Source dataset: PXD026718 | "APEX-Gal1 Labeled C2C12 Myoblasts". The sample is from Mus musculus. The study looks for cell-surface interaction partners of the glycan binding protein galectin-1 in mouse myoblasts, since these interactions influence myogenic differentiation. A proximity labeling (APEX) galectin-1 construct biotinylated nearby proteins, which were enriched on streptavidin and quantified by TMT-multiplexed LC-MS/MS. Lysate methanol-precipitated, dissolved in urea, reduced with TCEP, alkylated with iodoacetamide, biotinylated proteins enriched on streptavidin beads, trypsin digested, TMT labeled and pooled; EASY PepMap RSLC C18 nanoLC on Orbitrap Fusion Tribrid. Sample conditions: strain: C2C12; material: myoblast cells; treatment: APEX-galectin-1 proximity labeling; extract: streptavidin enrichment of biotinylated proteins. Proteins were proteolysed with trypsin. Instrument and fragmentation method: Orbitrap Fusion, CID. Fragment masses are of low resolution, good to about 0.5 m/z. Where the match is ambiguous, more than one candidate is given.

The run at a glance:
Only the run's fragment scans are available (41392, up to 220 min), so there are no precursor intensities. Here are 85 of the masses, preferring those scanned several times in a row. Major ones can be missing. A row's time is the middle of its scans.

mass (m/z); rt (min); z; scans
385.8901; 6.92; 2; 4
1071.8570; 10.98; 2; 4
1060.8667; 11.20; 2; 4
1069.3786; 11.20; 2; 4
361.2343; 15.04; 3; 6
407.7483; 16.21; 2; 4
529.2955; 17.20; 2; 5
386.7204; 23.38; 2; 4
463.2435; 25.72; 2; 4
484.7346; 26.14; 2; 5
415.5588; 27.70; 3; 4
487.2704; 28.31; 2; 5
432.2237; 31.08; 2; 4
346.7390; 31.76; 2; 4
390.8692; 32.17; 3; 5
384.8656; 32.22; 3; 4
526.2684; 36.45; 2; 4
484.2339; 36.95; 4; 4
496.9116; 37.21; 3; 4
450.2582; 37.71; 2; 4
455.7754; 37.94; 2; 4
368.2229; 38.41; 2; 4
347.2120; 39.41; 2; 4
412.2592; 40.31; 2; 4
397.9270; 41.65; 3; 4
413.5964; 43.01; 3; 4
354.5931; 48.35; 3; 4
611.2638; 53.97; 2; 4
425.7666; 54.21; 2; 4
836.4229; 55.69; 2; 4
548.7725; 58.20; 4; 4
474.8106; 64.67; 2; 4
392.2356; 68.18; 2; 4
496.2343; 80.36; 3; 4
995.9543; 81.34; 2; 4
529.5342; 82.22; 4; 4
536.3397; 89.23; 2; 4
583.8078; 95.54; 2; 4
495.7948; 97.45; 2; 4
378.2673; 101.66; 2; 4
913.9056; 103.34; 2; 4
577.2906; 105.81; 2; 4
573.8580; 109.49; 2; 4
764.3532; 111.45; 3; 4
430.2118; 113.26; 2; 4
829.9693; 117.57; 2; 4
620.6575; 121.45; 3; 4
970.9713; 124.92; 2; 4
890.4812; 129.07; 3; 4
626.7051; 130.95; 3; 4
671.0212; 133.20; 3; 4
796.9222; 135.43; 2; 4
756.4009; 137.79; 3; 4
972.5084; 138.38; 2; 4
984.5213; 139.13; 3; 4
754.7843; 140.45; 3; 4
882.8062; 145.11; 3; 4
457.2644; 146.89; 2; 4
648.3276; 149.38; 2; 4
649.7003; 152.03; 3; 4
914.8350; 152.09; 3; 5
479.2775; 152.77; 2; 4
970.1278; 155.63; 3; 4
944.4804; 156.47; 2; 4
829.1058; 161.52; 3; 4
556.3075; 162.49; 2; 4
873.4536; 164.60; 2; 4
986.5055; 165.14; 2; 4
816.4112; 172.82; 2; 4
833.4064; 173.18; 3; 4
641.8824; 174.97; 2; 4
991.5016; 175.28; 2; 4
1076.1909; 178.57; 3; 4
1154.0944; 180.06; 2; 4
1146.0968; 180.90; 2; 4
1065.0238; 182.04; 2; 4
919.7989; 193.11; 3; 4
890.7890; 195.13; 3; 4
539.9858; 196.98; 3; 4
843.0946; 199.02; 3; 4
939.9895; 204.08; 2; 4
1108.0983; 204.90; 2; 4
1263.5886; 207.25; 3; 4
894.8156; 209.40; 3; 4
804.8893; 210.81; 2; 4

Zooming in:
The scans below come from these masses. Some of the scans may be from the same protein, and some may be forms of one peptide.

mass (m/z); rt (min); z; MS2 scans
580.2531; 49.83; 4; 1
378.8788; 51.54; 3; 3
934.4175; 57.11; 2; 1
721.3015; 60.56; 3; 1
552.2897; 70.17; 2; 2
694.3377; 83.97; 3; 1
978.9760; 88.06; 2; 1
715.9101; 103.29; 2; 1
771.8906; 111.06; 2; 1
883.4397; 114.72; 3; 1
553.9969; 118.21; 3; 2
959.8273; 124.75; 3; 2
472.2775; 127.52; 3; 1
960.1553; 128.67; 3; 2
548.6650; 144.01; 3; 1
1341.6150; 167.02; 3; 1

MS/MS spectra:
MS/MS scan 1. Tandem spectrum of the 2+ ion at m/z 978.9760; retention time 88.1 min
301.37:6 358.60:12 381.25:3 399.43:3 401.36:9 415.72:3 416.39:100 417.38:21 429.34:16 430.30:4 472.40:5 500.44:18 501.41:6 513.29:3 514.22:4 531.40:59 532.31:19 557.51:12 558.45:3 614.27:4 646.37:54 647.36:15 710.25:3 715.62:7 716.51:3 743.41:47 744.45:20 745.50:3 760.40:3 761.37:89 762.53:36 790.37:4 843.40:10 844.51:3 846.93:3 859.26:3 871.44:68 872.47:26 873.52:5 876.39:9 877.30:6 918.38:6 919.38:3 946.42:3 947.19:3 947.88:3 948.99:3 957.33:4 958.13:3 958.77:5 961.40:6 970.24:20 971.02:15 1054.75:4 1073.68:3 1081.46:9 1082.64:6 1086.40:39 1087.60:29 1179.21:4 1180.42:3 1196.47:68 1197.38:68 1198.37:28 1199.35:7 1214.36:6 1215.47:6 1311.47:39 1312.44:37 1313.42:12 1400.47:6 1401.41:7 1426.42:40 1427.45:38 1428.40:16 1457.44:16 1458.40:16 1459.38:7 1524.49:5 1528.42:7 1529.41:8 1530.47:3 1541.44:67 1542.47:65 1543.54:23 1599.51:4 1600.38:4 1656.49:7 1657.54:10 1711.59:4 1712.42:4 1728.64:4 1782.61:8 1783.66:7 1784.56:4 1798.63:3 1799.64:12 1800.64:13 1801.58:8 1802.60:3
Explained peaks: 416.39 is y4+ | 531.40 is y5+ +D | 646.37 is y6+ +D | 761.37 is y7+ +D | 876.39 is y8+ +D | 1086.40 is y10+ +PL | 1457.44 is y14+ | 301.37 is b1+ +(tmt)-A | 429.34 is b3+ +GA | 500.44 is b4+ +A | 557.51 is b5+ +G | 614.27 is b6+ +G | 743.41 is b7+ +E | 871.44 is b8+ +Q | 1081.46 is b10+ +PL | 1196.47 is b11+ +D | 1311.47 is b12+ +D | 513.29 is y5-H2O+ | 514.22 is y5-NH3+ | 859.26 is y8-NH3+ | 401.36 is a3+ | 472.40 is a4+ | 843.40 is a8+ | 970.24 is parent-H2O++ | 417.38 is y4+ iso1 | 430.30 is b3+ iso1 | 501.41 is b4+ iso1 | 532.31 is y5+ iso1 | 558.45 is b5+ iso1 | 647.36 is y6+ iso1 | 744.45 is b7+ iso1 | 762.53 is y7+ iso1 | 872.47 is b8+ iso1 | 877.30 is y8+ iso1 | 1082.64 is b10+ iso1 | 1087.60 is y10+ iso1 | 1312.44 is b12+ iso1 | 1458.40 is y14+ iso1
Proposed peptide: (tmt)-AGAAGGEQPLDDDDGLAR 99%

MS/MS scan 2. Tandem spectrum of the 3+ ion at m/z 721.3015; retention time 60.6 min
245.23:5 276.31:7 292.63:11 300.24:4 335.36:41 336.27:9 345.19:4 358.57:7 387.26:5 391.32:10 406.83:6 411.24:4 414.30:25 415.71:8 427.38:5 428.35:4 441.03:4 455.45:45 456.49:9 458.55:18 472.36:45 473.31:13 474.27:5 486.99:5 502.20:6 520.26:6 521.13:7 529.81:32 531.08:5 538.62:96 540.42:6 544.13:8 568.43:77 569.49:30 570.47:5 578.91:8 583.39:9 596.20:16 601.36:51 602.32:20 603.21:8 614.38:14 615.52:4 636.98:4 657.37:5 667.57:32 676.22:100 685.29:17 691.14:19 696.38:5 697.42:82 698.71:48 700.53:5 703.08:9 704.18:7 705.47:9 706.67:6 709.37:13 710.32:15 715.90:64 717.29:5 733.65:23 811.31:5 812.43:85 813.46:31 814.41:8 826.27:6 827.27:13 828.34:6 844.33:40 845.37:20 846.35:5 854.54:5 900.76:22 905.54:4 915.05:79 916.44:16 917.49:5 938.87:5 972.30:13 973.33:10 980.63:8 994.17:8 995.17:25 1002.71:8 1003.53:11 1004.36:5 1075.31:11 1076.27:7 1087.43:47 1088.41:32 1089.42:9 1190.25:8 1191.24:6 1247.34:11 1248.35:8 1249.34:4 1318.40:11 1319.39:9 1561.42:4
Explained peaks: 335.36 is y2+ +C(cam)R | 472.36 is y3+ +H | 601.36 is y4+ +E | 844.33 is y6+ +QD | 458.55 is y7++ +A | 1075.31 is y8+ +C(cam) | 538.62 is y8++ | 1190.25 is y9+ +D | 596.20 is y9++ | 676.22 is y10++ +C(cam) | 733.65 is y11++ +D | 854.54 is y13++ +LE | 455.45 is b3+ +(tmt)-GPA | 568.43 is b4+ +L | 697.42 is b5+ +E | 812.43 is b6+ +D | 972.30 is b7+ +C(cam) | 1087.43 is b8+ +D | 544.13 is b8++ | 1247.34 is b9+ +C(cam) | 1318.40 is b10+ +A | 583.39 is y4-H2O+ | 826.27 is y6-H2O+ | 827.27 is y6-NH3+ | 427.38 is a3+ | 540.42 is a4+ | 456.49 is b3+ iso1 | 473.31 is y3+ iso1 | 569.49 is b4+ iso1 | 602.32 is y4+ iso1 | 813.46 is b6+ iso1 | 828.34 is y6-NH3+ iso1 | 845.37 is y6+ iso1 | 973.33 is b7+ iso1 | 1076.27 is y8+ iso1 | 1088.41 is b8+ iso1 | 1191.24 is y9+ iso1 | 1248.35 is b9+ iso1 | 1319.39 is b10+ iso1
Proposed peptide: (tmt)-GPALEDC(cam)DC(cam)AQDEHC(cam)R 99%

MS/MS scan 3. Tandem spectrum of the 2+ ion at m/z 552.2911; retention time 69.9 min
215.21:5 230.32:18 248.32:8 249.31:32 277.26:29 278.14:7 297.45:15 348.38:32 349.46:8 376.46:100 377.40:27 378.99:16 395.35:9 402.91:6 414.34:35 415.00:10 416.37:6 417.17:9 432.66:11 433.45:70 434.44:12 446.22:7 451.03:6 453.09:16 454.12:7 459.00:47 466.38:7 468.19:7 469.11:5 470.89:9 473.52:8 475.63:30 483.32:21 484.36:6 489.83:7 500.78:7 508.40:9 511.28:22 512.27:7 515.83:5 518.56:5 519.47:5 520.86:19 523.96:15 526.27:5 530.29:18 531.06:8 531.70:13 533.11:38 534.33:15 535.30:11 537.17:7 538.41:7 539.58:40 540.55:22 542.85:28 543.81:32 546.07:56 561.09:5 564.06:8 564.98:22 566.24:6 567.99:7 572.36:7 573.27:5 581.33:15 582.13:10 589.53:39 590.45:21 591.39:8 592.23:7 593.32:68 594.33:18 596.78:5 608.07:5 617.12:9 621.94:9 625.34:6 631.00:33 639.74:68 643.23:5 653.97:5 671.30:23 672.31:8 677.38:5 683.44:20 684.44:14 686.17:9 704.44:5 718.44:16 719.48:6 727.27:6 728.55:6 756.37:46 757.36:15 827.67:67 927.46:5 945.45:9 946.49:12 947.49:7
Explained peaks: 376.46 is y1+ +K(tmt) | 433.45 is y2+ +G | 593.32 is y3+ +C(cam) | 756.37 is y4+ +Y | 378.99 is y4++ | 827.67 is y5+ +A | 414.34 is y5++ | 470.89 is y6++ +L | 277.26 is b2+ +YL | 348.38 is b3+ +A | 511.28 is b4+ +Y | 671.30 is b5+ +C(cam) | 728.55 is b6+ +G | 416.37 is y2-NH3+ | 249.31 is a2+ | 377.40 is y1+ iso1 | 434.44 is y2+ iso1 | 512.27 is b4+ iso1 | 594.33 is y3+ iso1 | 672.31 is b5+ iso1 | 757.36 is y4+ iso1
Proposed peptide: YLAYC(cam)GK(tmt) 98%

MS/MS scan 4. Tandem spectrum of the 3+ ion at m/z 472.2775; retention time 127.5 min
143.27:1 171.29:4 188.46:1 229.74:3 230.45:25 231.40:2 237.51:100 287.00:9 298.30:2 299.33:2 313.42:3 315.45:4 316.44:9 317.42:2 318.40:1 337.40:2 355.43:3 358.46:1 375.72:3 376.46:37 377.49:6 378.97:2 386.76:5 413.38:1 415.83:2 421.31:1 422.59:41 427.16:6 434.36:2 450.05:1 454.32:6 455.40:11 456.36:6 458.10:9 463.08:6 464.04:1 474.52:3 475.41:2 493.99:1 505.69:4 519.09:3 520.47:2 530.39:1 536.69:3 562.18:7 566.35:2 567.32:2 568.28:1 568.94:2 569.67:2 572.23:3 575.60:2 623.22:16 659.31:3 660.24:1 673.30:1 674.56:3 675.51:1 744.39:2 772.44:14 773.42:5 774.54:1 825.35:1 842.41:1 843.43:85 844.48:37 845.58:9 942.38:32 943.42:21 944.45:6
Explained peaks: 376.46 is y1+ +K(tmt) | 237.51 is y2++ +P | 572.23 is y3+ +V | 287.00 is y3++ | 378.97 is y5++ +LA | 623.22 is y9++ | 171.29 is b2+ +AV | 659.31 is b6+ | 772.44 is b7+ +L | 386.76 is b7++ | 843.43 is b8+ +A | 422.59 is b8++ | 942.38 is b9+ +V | 455.40 is y2-H2O+ | 377.49 is y1+ iso1 | 660.24 is b6+ iso1 | 773.42 is b7+ iso1 | 844.48 is b8+ iso1 | 943.42 is b9+ iso1
Proposed peptide: AVIEDMLAVPK(tmt) 99%

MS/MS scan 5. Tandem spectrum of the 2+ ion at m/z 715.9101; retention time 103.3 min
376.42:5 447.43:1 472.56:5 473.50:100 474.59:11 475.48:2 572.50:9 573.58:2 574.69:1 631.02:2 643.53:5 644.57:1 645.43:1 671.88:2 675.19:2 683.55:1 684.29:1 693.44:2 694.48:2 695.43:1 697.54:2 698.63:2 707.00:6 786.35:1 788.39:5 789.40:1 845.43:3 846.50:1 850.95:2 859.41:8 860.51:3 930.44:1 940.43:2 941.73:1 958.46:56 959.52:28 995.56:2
Against scan 4, the neutral mass is about 15.99 Da heavier. The peaks in common include scan 4's y1+ and y3+. Moved by the same mass: scan 4's b7+ to 788.39, b8+ to 859.41, b9+ to 958.46.
Explained peaks: 376.42 is y1+ +K(tmt) | 473.50 is y2+ +P | 572.50 is y3+ +V | 643.53 is y4+ +A | 788.39 is b7+ | 859.41 is b8+ +A | 958.46 is b9+ +V | 940.43 is b9-H2O+ | 707.00 is parent-H2O++ | 474.59 is y2+ iso1 | 573.58 is y3+ iso1 | 644.57 is y4+ iso1 | 789.40 is b7+ iso1 | 860.51 is b8+ iso1 | 959.52 is b9+ iso1
Proposed peptide: AVIEDM(ox)LAVPK(tmt) 99%

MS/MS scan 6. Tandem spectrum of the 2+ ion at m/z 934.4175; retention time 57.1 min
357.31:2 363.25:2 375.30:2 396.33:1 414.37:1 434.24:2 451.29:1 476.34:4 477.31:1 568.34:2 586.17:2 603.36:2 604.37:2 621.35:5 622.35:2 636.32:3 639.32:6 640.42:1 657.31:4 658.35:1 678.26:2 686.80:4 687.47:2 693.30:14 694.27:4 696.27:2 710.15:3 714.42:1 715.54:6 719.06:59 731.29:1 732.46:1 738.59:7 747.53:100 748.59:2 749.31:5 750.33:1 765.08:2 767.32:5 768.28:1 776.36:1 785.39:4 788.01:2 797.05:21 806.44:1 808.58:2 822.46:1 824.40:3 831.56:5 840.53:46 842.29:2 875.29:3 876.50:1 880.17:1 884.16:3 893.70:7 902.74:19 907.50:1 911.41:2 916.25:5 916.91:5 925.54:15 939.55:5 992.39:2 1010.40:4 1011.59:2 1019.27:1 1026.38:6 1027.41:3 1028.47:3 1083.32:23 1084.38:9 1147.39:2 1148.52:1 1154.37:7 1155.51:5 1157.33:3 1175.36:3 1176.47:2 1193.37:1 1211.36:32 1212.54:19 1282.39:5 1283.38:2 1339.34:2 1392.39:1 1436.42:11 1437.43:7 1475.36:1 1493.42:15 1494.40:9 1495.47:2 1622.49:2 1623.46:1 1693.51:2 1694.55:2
Explained peaks: 476.34 is y4+ | 636.32 is y5+ +C(cam) | 693.30 is y6+ +G | 1026.38 is y9+ +SVM(ox) | 1083.32 is y10+ +G | 1154.37 is y11+ +A | 1211.36 is y12+ +G | 1282.39 is y13+ +A | 1436.42 is y15+ +PG | 719.06 is y15++ | 747.53 is y16++ +G | 797.05 is y17++ +V | 840.53 is y18++ +S | 657.31 is b8+ | 785.39 is b10+ +GA | 842.29 is b11+ +G | 1175.36 is b14+ +SVM(ox) | 1622.49 is b18+ | 1693.51 is b19+ +A | 639.32 is b8-H2O+ | 767.32 is b10-H2O+ | 824.40 is b11-H2O+ | 911.41 is b12-H2O+ | 1010.40 is b13-H2O+ | 1157.33 is b14-H2O+ | 1147.39 is a14+ | 1493.42 is b17+ or y16+ | 925.54 is parent-H2O++ | 477.31 is y4+ iso1 | 640.42 is b8-H2O+ iso1 | 658.35 is b8+ iso1 | 694.27 is y6+ iso1 | 768.28 is b10-H2O+ iso1 | 1011.59 is b13-H2O+ iso1 | 1027.41 is y9+ iso1 | 1084.38 is y10+ iso1 | 1155.51 is y11+ iso1 | 1176.47 is b14+ iso1 | 1212.54 is y12+ iso1 | 1283.38 is y13+ iso1 | 1437.43 is y15+ iso1 | 1623.46 is b18+ iso1 | 1694.55 is b19+ iso1
Proposed peptide: TSSVGPGAGAGSVM(ox)GC(cam)TEAR 99%

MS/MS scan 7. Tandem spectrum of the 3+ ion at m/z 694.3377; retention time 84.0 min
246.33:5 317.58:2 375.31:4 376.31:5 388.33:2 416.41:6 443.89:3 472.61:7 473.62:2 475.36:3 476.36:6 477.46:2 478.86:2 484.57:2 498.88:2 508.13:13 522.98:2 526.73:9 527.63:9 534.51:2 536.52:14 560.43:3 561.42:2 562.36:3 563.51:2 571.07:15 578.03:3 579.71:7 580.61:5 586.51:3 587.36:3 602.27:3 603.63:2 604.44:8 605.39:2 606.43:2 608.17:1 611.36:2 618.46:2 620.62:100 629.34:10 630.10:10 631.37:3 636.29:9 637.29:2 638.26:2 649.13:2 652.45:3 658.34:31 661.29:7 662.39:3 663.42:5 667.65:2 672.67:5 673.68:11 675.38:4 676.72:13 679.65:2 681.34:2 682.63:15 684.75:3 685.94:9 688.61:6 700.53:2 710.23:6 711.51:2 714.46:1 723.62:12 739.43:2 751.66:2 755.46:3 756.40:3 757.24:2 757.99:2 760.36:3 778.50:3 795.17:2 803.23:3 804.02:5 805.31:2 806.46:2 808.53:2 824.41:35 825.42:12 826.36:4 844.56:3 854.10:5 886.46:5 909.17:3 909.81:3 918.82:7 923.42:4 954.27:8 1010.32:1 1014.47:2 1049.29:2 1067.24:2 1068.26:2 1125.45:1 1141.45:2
Explained peaks: 246.33 is y2+ +AR | 375.31 is y3+ +E | 476.36 is y4+ +T | 636.29 is y5+ +C(cam) | 824.41 is y7+ +MG | 923.42 is y8+ +V | 604.44 is b4+ | 886.46 is b8+ | 508.13 is b10++ +GA | 536.52 is b11++ +G | 629.34 is b13++ +SV | 723.62 is b15++ +MG | 675.38 is y6-H2O+ | 571.07 is b12-H2O++ | 620.62 is b13-H2O++ | 685.94 is b14-H2O++ | 477.46 is y4+ iso1 | 605.39 is b4+ iso1 | 637.29 is y5+ iso1 | 825.42 is y7+ iso1
Proposed peptide: (tmt)-TSSVGPGAGAGSVMGC(cam)TEAR 99%

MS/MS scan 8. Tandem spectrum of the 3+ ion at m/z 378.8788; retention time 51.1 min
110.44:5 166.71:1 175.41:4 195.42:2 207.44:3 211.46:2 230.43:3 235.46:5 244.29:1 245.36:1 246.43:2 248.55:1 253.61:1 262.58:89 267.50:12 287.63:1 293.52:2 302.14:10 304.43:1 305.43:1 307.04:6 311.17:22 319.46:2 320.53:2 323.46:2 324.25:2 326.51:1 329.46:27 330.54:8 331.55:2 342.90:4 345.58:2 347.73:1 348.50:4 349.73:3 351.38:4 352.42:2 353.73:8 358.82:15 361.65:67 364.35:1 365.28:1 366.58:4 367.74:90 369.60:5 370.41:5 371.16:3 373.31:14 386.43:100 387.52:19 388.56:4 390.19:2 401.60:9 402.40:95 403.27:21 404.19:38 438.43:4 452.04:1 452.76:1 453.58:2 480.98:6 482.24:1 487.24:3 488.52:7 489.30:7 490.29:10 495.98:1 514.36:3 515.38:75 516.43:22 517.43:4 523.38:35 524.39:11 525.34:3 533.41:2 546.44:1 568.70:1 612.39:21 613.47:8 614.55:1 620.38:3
Explained peaks: 329.46 is y3+ +PGR | 386.43 is y4+ +G | 523.38 is y5+ +H | 262.58 is y5++ | 620.38 is y6+ +P | 402.40 is b2+ +(tmt)-GD | 515.38 is b3+ +L | 612.39 is b4+ +P | 404.19 is b6++ +HG | 480.98 is b8++ +PG | 373.31 is parent-H2O+++ | 387.52 is y4+ iso1 | 403.27 is b2+ iso1 | 516.43 is b3+ iso1 | 524.39 is y5+ iso1 | 613.47 is b4+ iso1
Proposed peptide: (tmt)-GDLPHGPGR 98%

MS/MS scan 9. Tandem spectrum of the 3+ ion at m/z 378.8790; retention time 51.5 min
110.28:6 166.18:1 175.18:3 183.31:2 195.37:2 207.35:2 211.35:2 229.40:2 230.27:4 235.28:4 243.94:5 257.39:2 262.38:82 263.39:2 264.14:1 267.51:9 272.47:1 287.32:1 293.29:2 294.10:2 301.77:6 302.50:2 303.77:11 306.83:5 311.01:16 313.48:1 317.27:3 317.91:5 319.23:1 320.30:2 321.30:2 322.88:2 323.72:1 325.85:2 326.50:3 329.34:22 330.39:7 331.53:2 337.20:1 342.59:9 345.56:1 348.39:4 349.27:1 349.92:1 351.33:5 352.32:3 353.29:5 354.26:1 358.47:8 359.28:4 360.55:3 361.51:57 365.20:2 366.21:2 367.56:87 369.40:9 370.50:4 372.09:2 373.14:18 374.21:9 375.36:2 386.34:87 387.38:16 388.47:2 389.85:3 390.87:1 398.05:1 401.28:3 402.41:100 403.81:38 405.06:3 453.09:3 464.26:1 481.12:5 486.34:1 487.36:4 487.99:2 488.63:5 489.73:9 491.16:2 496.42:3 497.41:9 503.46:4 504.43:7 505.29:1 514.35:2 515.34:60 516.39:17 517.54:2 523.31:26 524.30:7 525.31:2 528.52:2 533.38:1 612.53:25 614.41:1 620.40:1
The same precursor as scan 8 and at about the same time. The peaks in common include that scan's b2+, b3+, b4+, b6++, y3+, y4+, y5+ and y5++.
Explained peaks: 329.34 is y3+ +PGR | 386.34 is y4+ +G | 523.31 is y5+ +H | 262.38 is y5++ | 311.01 is y6++ +P | 367.56 is y7++ +L | 402.41 is b2+ +(tmt)-GD | 515.34 is b3+ +L | 612.53 is b4+ +P | 403.81 is b6++ +HG | 369.40 is y4-NH3+ | 497.41 is b3-H2O+ | 373.14 is parent-H2O+++ | 110.28 is immonium H | 387.38 is y4+ iso1 | 516.39 is b3+ iso1 | 524.30 is y5+ iso1
Proposed peptide: (tmt)-GDLPHGPGR 98%

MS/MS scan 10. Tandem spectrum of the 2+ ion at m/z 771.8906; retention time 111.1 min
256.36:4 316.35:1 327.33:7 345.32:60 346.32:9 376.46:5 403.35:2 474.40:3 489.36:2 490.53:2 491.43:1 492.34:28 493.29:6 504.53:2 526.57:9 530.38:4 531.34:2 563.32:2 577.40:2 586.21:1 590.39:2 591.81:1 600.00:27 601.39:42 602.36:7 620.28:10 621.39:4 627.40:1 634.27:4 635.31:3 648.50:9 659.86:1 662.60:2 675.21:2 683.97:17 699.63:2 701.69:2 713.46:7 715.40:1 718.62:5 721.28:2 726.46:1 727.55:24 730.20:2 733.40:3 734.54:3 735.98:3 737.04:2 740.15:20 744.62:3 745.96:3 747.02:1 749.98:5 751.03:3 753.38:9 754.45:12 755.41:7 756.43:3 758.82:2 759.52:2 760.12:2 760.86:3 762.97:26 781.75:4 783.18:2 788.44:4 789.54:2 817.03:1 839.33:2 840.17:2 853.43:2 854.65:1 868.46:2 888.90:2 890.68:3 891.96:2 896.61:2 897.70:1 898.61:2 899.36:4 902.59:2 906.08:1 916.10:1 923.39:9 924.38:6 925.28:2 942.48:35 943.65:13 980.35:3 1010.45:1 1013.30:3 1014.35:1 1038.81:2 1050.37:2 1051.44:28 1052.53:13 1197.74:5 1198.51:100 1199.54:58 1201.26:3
Explained peaks: 345.32 is y4+ | 492.34 is y5+ +F | 563.32 is y6+ +A | 620.28 is y7+ +G | 788.44 is y9+ +PA | 942.48 is y11+ +PG | 1199.54 is y14+ +ADA | 530.38 is b4+ | 601.39 is b5+ +A | 923.39 is b9+ | 980.35 is b10+ +G | 1051.44 is b11+ +A | 1198.51 is b12+ +F | 762.97 is parent-H2O++ | 493.29 is y5+ iso1 | 621.39 is y7+ iso1 | 789.54 is y9+ iso1 | 943.65 is y11+ iso1 | 1052.53 is b11+ iso1
Proposed peptide: (tmt)-GGADAPGPAGAFPASA 99%

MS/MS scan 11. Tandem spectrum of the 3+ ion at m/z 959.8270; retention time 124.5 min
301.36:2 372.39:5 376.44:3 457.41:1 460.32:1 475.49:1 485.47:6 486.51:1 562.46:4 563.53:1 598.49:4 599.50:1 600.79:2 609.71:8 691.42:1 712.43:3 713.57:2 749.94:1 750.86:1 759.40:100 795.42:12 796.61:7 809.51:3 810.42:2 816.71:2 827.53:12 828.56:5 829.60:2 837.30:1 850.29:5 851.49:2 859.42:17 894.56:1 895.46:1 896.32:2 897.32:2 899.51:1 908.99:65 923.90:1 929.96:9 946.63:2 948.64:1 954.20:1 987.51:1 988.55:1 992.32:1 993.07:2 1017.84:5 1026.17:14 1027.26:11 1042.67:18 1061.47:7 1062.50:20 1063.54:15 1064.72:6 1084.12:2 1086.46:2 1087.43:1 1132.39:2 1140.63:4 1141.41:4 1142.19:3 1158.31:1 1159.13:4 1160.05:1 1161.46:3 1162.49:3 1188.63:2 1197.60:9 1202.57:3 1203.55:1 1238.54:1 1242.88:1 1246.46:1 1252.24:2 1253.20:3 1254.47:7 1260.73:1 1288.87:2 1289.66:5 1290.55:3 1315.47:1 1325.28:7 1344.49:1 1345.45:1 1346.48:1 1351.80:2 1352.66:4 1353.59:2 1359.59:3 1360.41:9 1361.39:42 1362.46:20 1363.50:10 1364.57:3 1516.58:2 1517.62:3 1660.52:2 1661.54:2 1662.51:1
Explained peaks: 376.44 is y1+ +K(tmt) | 562.46 is y3+ +SV | 1061.47 is y7+ | 609.71 is y8++ +R | 759.40 is y11++ +GLE | 1026.17 is y15++ | 1140.63 is y17++ +ND | 372.39 is b2+ +(tmt)-AA | 485.47 is b3+ +L | 598.49 is b4+ +L | 712.43 is b5+ +N | 827.53 is b6+ +D | 1086.46 is b8+ +C(cam)V | 1361.39 is b10+ +C(cam)D | 908.99 is b14++ | 809.51 is b6-H2O+ | 486.51 is b3+ iso1 | 563.53 is y3+ iso1 | 599.50 is b4+ iso1 | 810.42 is b6-H2O+ iso1 | 828.56 is b6+ iso1 | 1087.43 is b8+ iso1 | 1362.46 is b10+ iso1
Proposed peptide: (tmt)-AALLNDC(cam)VC(cam)DGLERPIC(cam)ESVK(tmt) 99%

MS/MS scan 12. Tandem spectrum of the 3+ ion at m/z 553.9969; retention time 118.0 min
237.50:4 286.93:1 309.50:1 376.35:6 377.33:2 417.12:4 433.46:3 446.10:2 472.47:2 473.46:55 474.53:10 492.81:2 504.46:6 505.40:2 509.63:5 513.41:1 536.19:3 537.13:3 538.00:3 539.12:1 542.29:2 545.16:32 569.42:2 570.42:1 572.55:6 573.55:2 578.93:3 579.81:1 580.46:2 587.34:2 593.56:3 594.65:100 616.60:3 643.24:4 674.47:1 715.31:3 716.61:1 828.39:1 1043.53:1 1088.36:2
Relative to scan 5, this peptide measures about 229.16 Da heavier. Shared peaks include that scan's y1+, y2+ and y3+.
Explained peaks: 376.35 is y1+ +K(tmt) | 473.46 is y2+ +P | 237.50 is y2++ | 572.55 is y3+ +V | 545.16 is b8++ | 594.65 is b9++ +V | 377.33 is y1+ iso1 | 474.53 is y2+ iso1 | 573.55 is y3+ iso1
Proposed peptide: (tmt)-AVIEDM(ox)LAVPK(tmt) 98%

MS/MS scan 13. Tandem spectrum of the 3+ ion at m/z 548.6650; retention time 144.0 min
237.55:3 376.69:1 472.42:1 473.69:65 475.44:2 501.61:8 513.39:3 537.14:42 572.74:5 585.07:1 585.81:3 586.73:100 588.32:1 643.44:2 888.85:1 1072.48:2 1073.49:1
Against scan 4, the neutral mass is about 229.16 Da heavier. Shared peaks include that scan's y2++. Shifted by that mass, divided by the ion's charge: that scan's b6+ to 888.85, b7++ to 501.61, b8++ to 537.14.
Explained peaks: 473.69 is y2+ +PK(tmt) | 237.55 is y2++ | 572.74 is y3+ +V | 513.39 is b3+ +(tmt)-AVI | 888.85 is b6+ +EDM | 501.61 is b7++ +L | 537.14 is b8++ +A | 586.73 is b9++ +V
Proposed peptide: (tmt)-AVIEDMLAVPK(tmt) 99%

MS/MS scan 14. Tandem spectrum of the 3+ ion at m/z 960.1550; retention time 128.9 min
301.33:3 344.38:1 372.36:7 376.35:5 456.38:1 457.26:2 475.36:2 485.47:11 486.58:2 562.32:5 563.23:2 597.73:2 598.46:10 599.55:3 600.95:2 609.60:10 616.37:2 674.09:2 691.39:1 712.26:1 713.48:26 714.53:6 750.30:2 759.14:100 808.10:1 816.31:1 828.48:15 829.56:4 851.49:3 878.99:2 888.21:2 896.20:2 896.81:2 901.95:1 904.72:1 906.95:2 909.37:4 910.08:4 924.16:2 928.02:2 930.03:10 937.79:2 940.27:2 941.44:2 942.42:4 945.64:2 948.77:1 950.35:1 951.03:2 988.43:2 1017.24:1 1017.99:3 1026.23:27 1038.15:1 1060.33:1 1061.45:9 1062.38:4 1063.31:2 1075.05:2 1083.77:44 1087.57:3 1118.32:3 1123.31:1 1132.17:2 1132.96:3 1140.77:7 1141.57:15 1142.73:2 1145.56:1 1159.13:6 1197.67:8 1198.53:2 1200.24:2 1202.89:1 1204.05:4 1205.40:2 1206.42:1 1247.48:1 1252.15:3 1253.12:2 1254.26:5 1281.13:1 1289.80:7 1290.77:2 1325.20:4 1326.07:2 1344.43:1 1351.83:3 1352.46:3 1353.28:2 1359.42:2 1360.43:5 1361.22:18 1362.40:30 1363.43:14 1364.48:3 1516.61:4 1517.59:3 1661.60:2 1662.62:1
Compared with scan 11, the neutral mass is about 0.98 Da heavier. The peaks in common include that scan's b3+, b4+, y1+, y3+, y7+, y8++, y11++ and y15++.
Explained peaks: 376.35 is y1+ +K(tmt) | 562.32 is y3+ +SV | 851.49 is y5+ +C(cam)E | 1061.45 is y7+ +PI | 609.60 is y8++ +R | 674.09 is y9++ +E | 759.14 is y11++ +GL | 1026.23 is y15++ | 1083.77 is y16++ +D | 1197.67 is y18++ +LN(deam) | 1254.26 is y19++ +L | 1289.80 is y20++ +A | 301.33 is b1+ +(tmt)-A | 372.36 is b2+ +A | 485.47 is b3+ +L | 598.46 is b4+ +L | 713.48 is b5+ +N(deam) | 828.48 is b6+ +D | 1087.57 is b8+ +C(cam)V | 1362.40 is b10+ +C(cam)D | 1159.13 is b18++ | 1252.15 is b20++ +SV | 1132.17 is y17-H2O++ | 486.58 is b3+ iso1 | 563.23 is y3+ iso1 | 599.55 is b4+ iso1 | 714.53 is b5+ iso1 | 829.56 is b6+ iso1 | 1062.38 is y7+ iso1 | 1363.43 is b10+ iso1
Proposed peptide: (tmt)-AALLN(deam)DC(cam)VC(cam)DGLERPIC(cam)ESVK(tmt) 98%

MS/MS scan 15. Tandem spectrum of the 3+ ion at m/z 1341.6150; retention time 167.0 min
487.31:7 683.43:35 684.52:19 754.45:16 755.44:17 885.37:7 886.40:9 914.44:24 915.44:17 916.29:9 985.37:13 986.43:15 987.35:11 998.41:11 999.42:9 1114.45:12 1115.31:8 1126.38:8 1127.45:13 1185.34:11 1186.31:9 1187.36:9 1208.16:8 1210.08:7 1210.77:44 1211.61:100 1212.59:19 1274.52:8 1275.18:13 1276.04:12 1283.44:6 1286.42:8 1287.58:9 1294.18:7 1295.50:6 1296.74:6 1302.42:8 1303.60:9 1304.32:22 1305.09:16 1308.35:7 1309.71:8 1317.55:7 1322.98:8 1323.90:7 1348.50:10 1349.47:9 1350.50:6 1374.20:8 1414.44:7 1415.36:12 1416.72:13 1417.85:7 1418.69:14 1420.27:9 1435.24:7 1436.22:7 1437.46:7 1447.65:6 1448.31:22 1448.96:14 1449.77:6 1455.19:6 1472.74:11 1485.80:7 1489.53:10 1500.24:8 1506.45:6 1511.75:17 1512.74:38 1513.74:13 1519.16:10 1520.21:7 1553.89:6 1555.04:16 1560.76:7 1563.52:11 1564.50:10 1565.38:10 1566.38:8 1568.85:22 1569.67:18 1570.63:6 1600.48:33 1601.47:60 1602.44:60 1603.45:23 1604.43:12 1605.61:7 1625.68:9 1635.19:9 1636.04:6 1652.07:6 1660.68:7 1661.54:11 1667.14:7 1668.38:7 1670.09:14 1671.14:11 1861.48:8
Explained peaks: 487.31 is y4+ | 683.43 is y6+ +PV | 754.45 is y7+ +A | 914.44 is y8+ +C(cam) | 985.37 is y9+ +A | 1114.45 is y10+ +E | 1185.34 is y11+ +A | 1348.50 is y12+ +Y | 1563.52 is y14+ +SQ | 1210.77 is y21++ | 1275.18 is y22++ +E | 1303.60 is y23++ +G | 1447.65 is y25++ +C(cam)Q | 1511.75 is y26++ +Q | 1455.19 is b22++ | 1555.04 is b24++ +EA | 1635.19 is b25++ +C(cam) | 684.52 is y6+ iso1 | 915.44 is y8+ iso1 | 1115.31 is y10+ iso1 | 1186.31 is y11+ iso1 | 1349.47 is y12+ iso1 | 1564.50 is y14+ iso1
Proposed peptide: (tmt)-C(cam)WQALLQC(cam)QGEPDC(cam)SYAYSQYAEAC(cam)APVLAQR 90%

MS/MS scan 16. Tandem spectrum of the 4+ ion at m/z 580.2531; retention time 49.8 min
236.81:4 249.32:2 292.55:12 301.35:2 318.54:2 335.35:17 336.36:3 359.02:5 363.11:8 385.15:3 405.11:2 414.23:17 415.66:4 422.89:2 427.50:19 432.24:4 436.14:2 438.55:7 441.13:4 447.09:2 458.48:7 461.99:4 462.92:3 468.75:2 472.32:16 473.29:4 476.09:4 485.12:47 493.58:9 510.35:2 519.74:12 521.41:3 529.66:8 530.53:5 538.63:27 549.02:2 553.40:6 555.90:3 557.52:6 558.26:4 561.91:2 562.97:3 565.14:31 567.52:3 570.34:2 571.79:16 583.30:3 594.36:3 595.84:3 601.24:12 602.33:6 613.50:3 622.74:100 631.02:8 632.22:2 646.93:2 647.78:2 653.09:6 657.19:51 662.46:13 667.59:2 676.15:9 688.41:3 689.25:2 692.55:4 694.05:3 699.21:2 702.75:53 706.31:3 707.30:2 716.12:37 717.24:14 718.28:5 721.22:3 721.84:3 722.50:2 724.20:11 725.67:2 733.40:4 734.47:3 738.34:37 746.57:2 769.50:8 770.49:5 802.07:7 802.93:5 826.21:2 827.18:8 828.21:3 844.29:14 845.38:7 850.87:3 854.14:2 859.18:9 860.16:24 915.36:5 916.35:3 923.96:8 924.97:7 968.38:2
Against scan 2, the neutral mass is about 156.10 Da heavier. The peaks in common include that scan's y2+, y3+, y4+, y6+, y8++ and y10++.
Explained peaks: 335.35 is y2+ +C(cam)R | 472.32 is y3+ +H | 601.24 is y4+ +E | 716.12 is y5+ +D | 844.29 is y6+ +Q | 915.36 is y7+ +A | 538.63 is y8++ +C(cam) | 676.15 is y10++ +C(cam)D | 363.11 is b5++ | 427.50 is b6++ +E | 485.12 is b7++ +D | 565.14 is b8++ +C(cam) | 622.74 is b9++ +D | 702.75 is b10++ +C(cam) | 859.18 is b13++ +AQD | 724.20 is y11-H2O++ or b5+ | 473.29 is y3+ iso1 | 602.33 is y4+ iso1 | 717.24 is y5+ iso1 | 845.38 is y6+ iso1 | 916.35 is y7+ iso1
Proposed peptide: (tmt)-RGPALEDC(cam)DC(cam)AQDEHC(cam)R 99%

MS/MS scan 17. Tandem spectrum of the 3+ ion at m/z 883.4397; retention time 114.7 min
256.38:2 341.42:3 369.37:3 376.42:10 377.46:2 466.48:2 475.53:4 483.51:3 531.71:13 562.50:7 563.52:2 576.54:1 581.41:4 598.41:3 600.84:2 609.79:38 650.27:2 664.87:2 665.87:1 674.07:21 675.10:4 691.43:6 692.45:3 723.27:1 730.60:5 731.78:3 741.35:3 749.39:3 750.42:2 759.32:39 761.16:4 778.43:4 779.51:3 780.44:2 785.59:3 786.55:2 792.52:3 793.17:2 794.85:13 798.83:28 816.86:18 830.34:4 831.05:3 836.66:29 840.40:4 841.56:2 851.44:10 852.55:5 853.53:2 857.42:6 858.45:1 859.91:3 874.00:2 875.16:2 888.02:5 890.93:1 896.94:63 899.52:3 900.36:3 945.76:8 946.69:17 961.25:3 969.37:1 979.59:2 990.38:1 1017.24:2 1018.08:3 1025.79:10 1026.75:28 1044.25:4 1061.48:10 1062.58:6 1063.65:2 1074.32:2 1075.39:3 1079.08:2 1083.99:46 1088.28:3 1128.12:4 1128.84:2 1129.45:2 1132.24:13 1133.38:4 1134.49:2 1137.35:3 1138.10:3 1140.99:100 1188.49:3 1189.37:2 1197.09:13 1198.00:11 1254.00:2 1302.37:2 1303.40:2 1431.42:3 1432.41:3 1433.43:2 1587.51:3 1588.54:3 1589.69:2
Relative to scan 11, this peptide measures about 229.16 Da lighter. Shared peaks include that scan's y1+, y3+, y7+, y8++, y11++, y15++ and y17++. Moved by the same mass, divided by the ion's charge: that scan's b4+ to 369.37, b6+ to 598.41, b8+ to 857.42, b14++ to 794.85.
Explained peaks: 376.42 is y1+ +K(tmt) | 475.53 is y2+ +V | 562.50 is y3+ +S | 691.43 is y4+ +E | 851.44 is y5+ +C(cam) | 1061.48 is y7+ +PI | 531.71 is y7++ | 609.79 is y8++ +R | 674.07 is y9++ +E | 730.60 is y10++ +L | 759.32 is y11++ +G | 816.86 is y12++ +D | 896.94 is y13++ +C(cam) | 1025.79 is y15++ +C(cam)V | 1083.99 is y16++ +D | 1140.99 is y17++ +N | 1197.09 is y18++ +L | 798.83 is y18+++ | 369.37 is b4+ | 598.41 is b6+ +ND | 857.42 is b8+ +C(cam)V | 794.85 is b14++ | 899.52 is b16++ +PI | 741.35 is b7-NH3+ | 840.40 is b8-NH3+ | 1132.24 is b10+ or y17-NH3++ | 377.46 is y1+ iso1 | 563.52 is y3+ iso1 | 692.45 is y4+ iso1 | 841.56 is b8-NH3+ iso1 | 852.55 is y5+ iso1 | 858.45 is b8+ iso1 | 1062.58 is y7+ iso1
Proposed peptide: AALLNDC(cam)VC(cam)DGLERPIC(cam)ESVK(tmt) 99%

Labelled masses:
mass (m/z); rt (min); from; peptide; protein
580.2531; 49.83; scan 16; (tmt)-RGPALEDC(cam)DC(cam)AQDEHC(cam)R; Gas1
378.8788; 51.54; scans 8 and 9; (tmt)-GDLPHGPGR; Gas1
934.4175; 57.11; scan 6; TSSVGPGAGAGSVM(ox)GC(cam)TEAR; Gas1
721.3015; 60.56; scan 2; (tmt)-GPALEDC(cam)DC(cam)AQDEHC(cam)R; Gas1
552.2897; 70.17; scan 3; YLAYC(cam)GK(tmt); Gas1
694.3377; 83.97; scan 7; (tmt)-TSSVGPGAGAGSVMGC(cam)TEAR; Gas1
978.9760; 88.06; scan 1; (tmt)-AGAAGGEQPLDDDDGLAR; Gas1
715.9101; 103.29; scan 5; AVIEDM(ox)LAVPK(tmt); Gas1
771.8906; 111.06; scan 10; (tmt)-GGADAPGPAGAFPASA; Gas1
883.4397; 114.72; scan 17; AALLNDC(cam)VC(cam)DGLERPIC(cam)ESVK(tmt); Gas1
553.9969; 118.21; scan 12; (tmt)-AVIEDM(ox)LAVPK(tmt); Gas1
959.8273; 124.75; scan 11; (tmt)-AALLNDC(cam)VC(cam)DGLERPIC(cam)ESVK(tmt); Gas1
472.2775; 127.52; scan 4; AVIEDMLAVPK(tmt); Gas1
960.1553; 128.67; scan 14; (tmt)-AALLN(deam)DC(cam)VC(cam)DGLERPIC(cam)ESVK(tmt); Gas1
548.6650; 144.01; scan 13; (tmt)-AVIEDMLAVPK(tmt); Gas1
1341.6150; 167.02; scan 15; (tmt)-C(cam)WQALLQC(cam)QGEPDC(cam)SYAYSQYAEAC(cam)APVLAQR; Gas1

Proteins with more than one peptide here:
- Scans 1, 2, 3, 4, 5, 6, 7, 8, 9, 10, 11, 12, 13, 14, 15, 16 and 17: 10 peptides of Growth arrest-specific protein 1 (Gas1, Q01721). These scans cover residues 47-94, 118-134, 147-166, 182-188, 201-232, 271-288 and 300-308 of its 343 residues.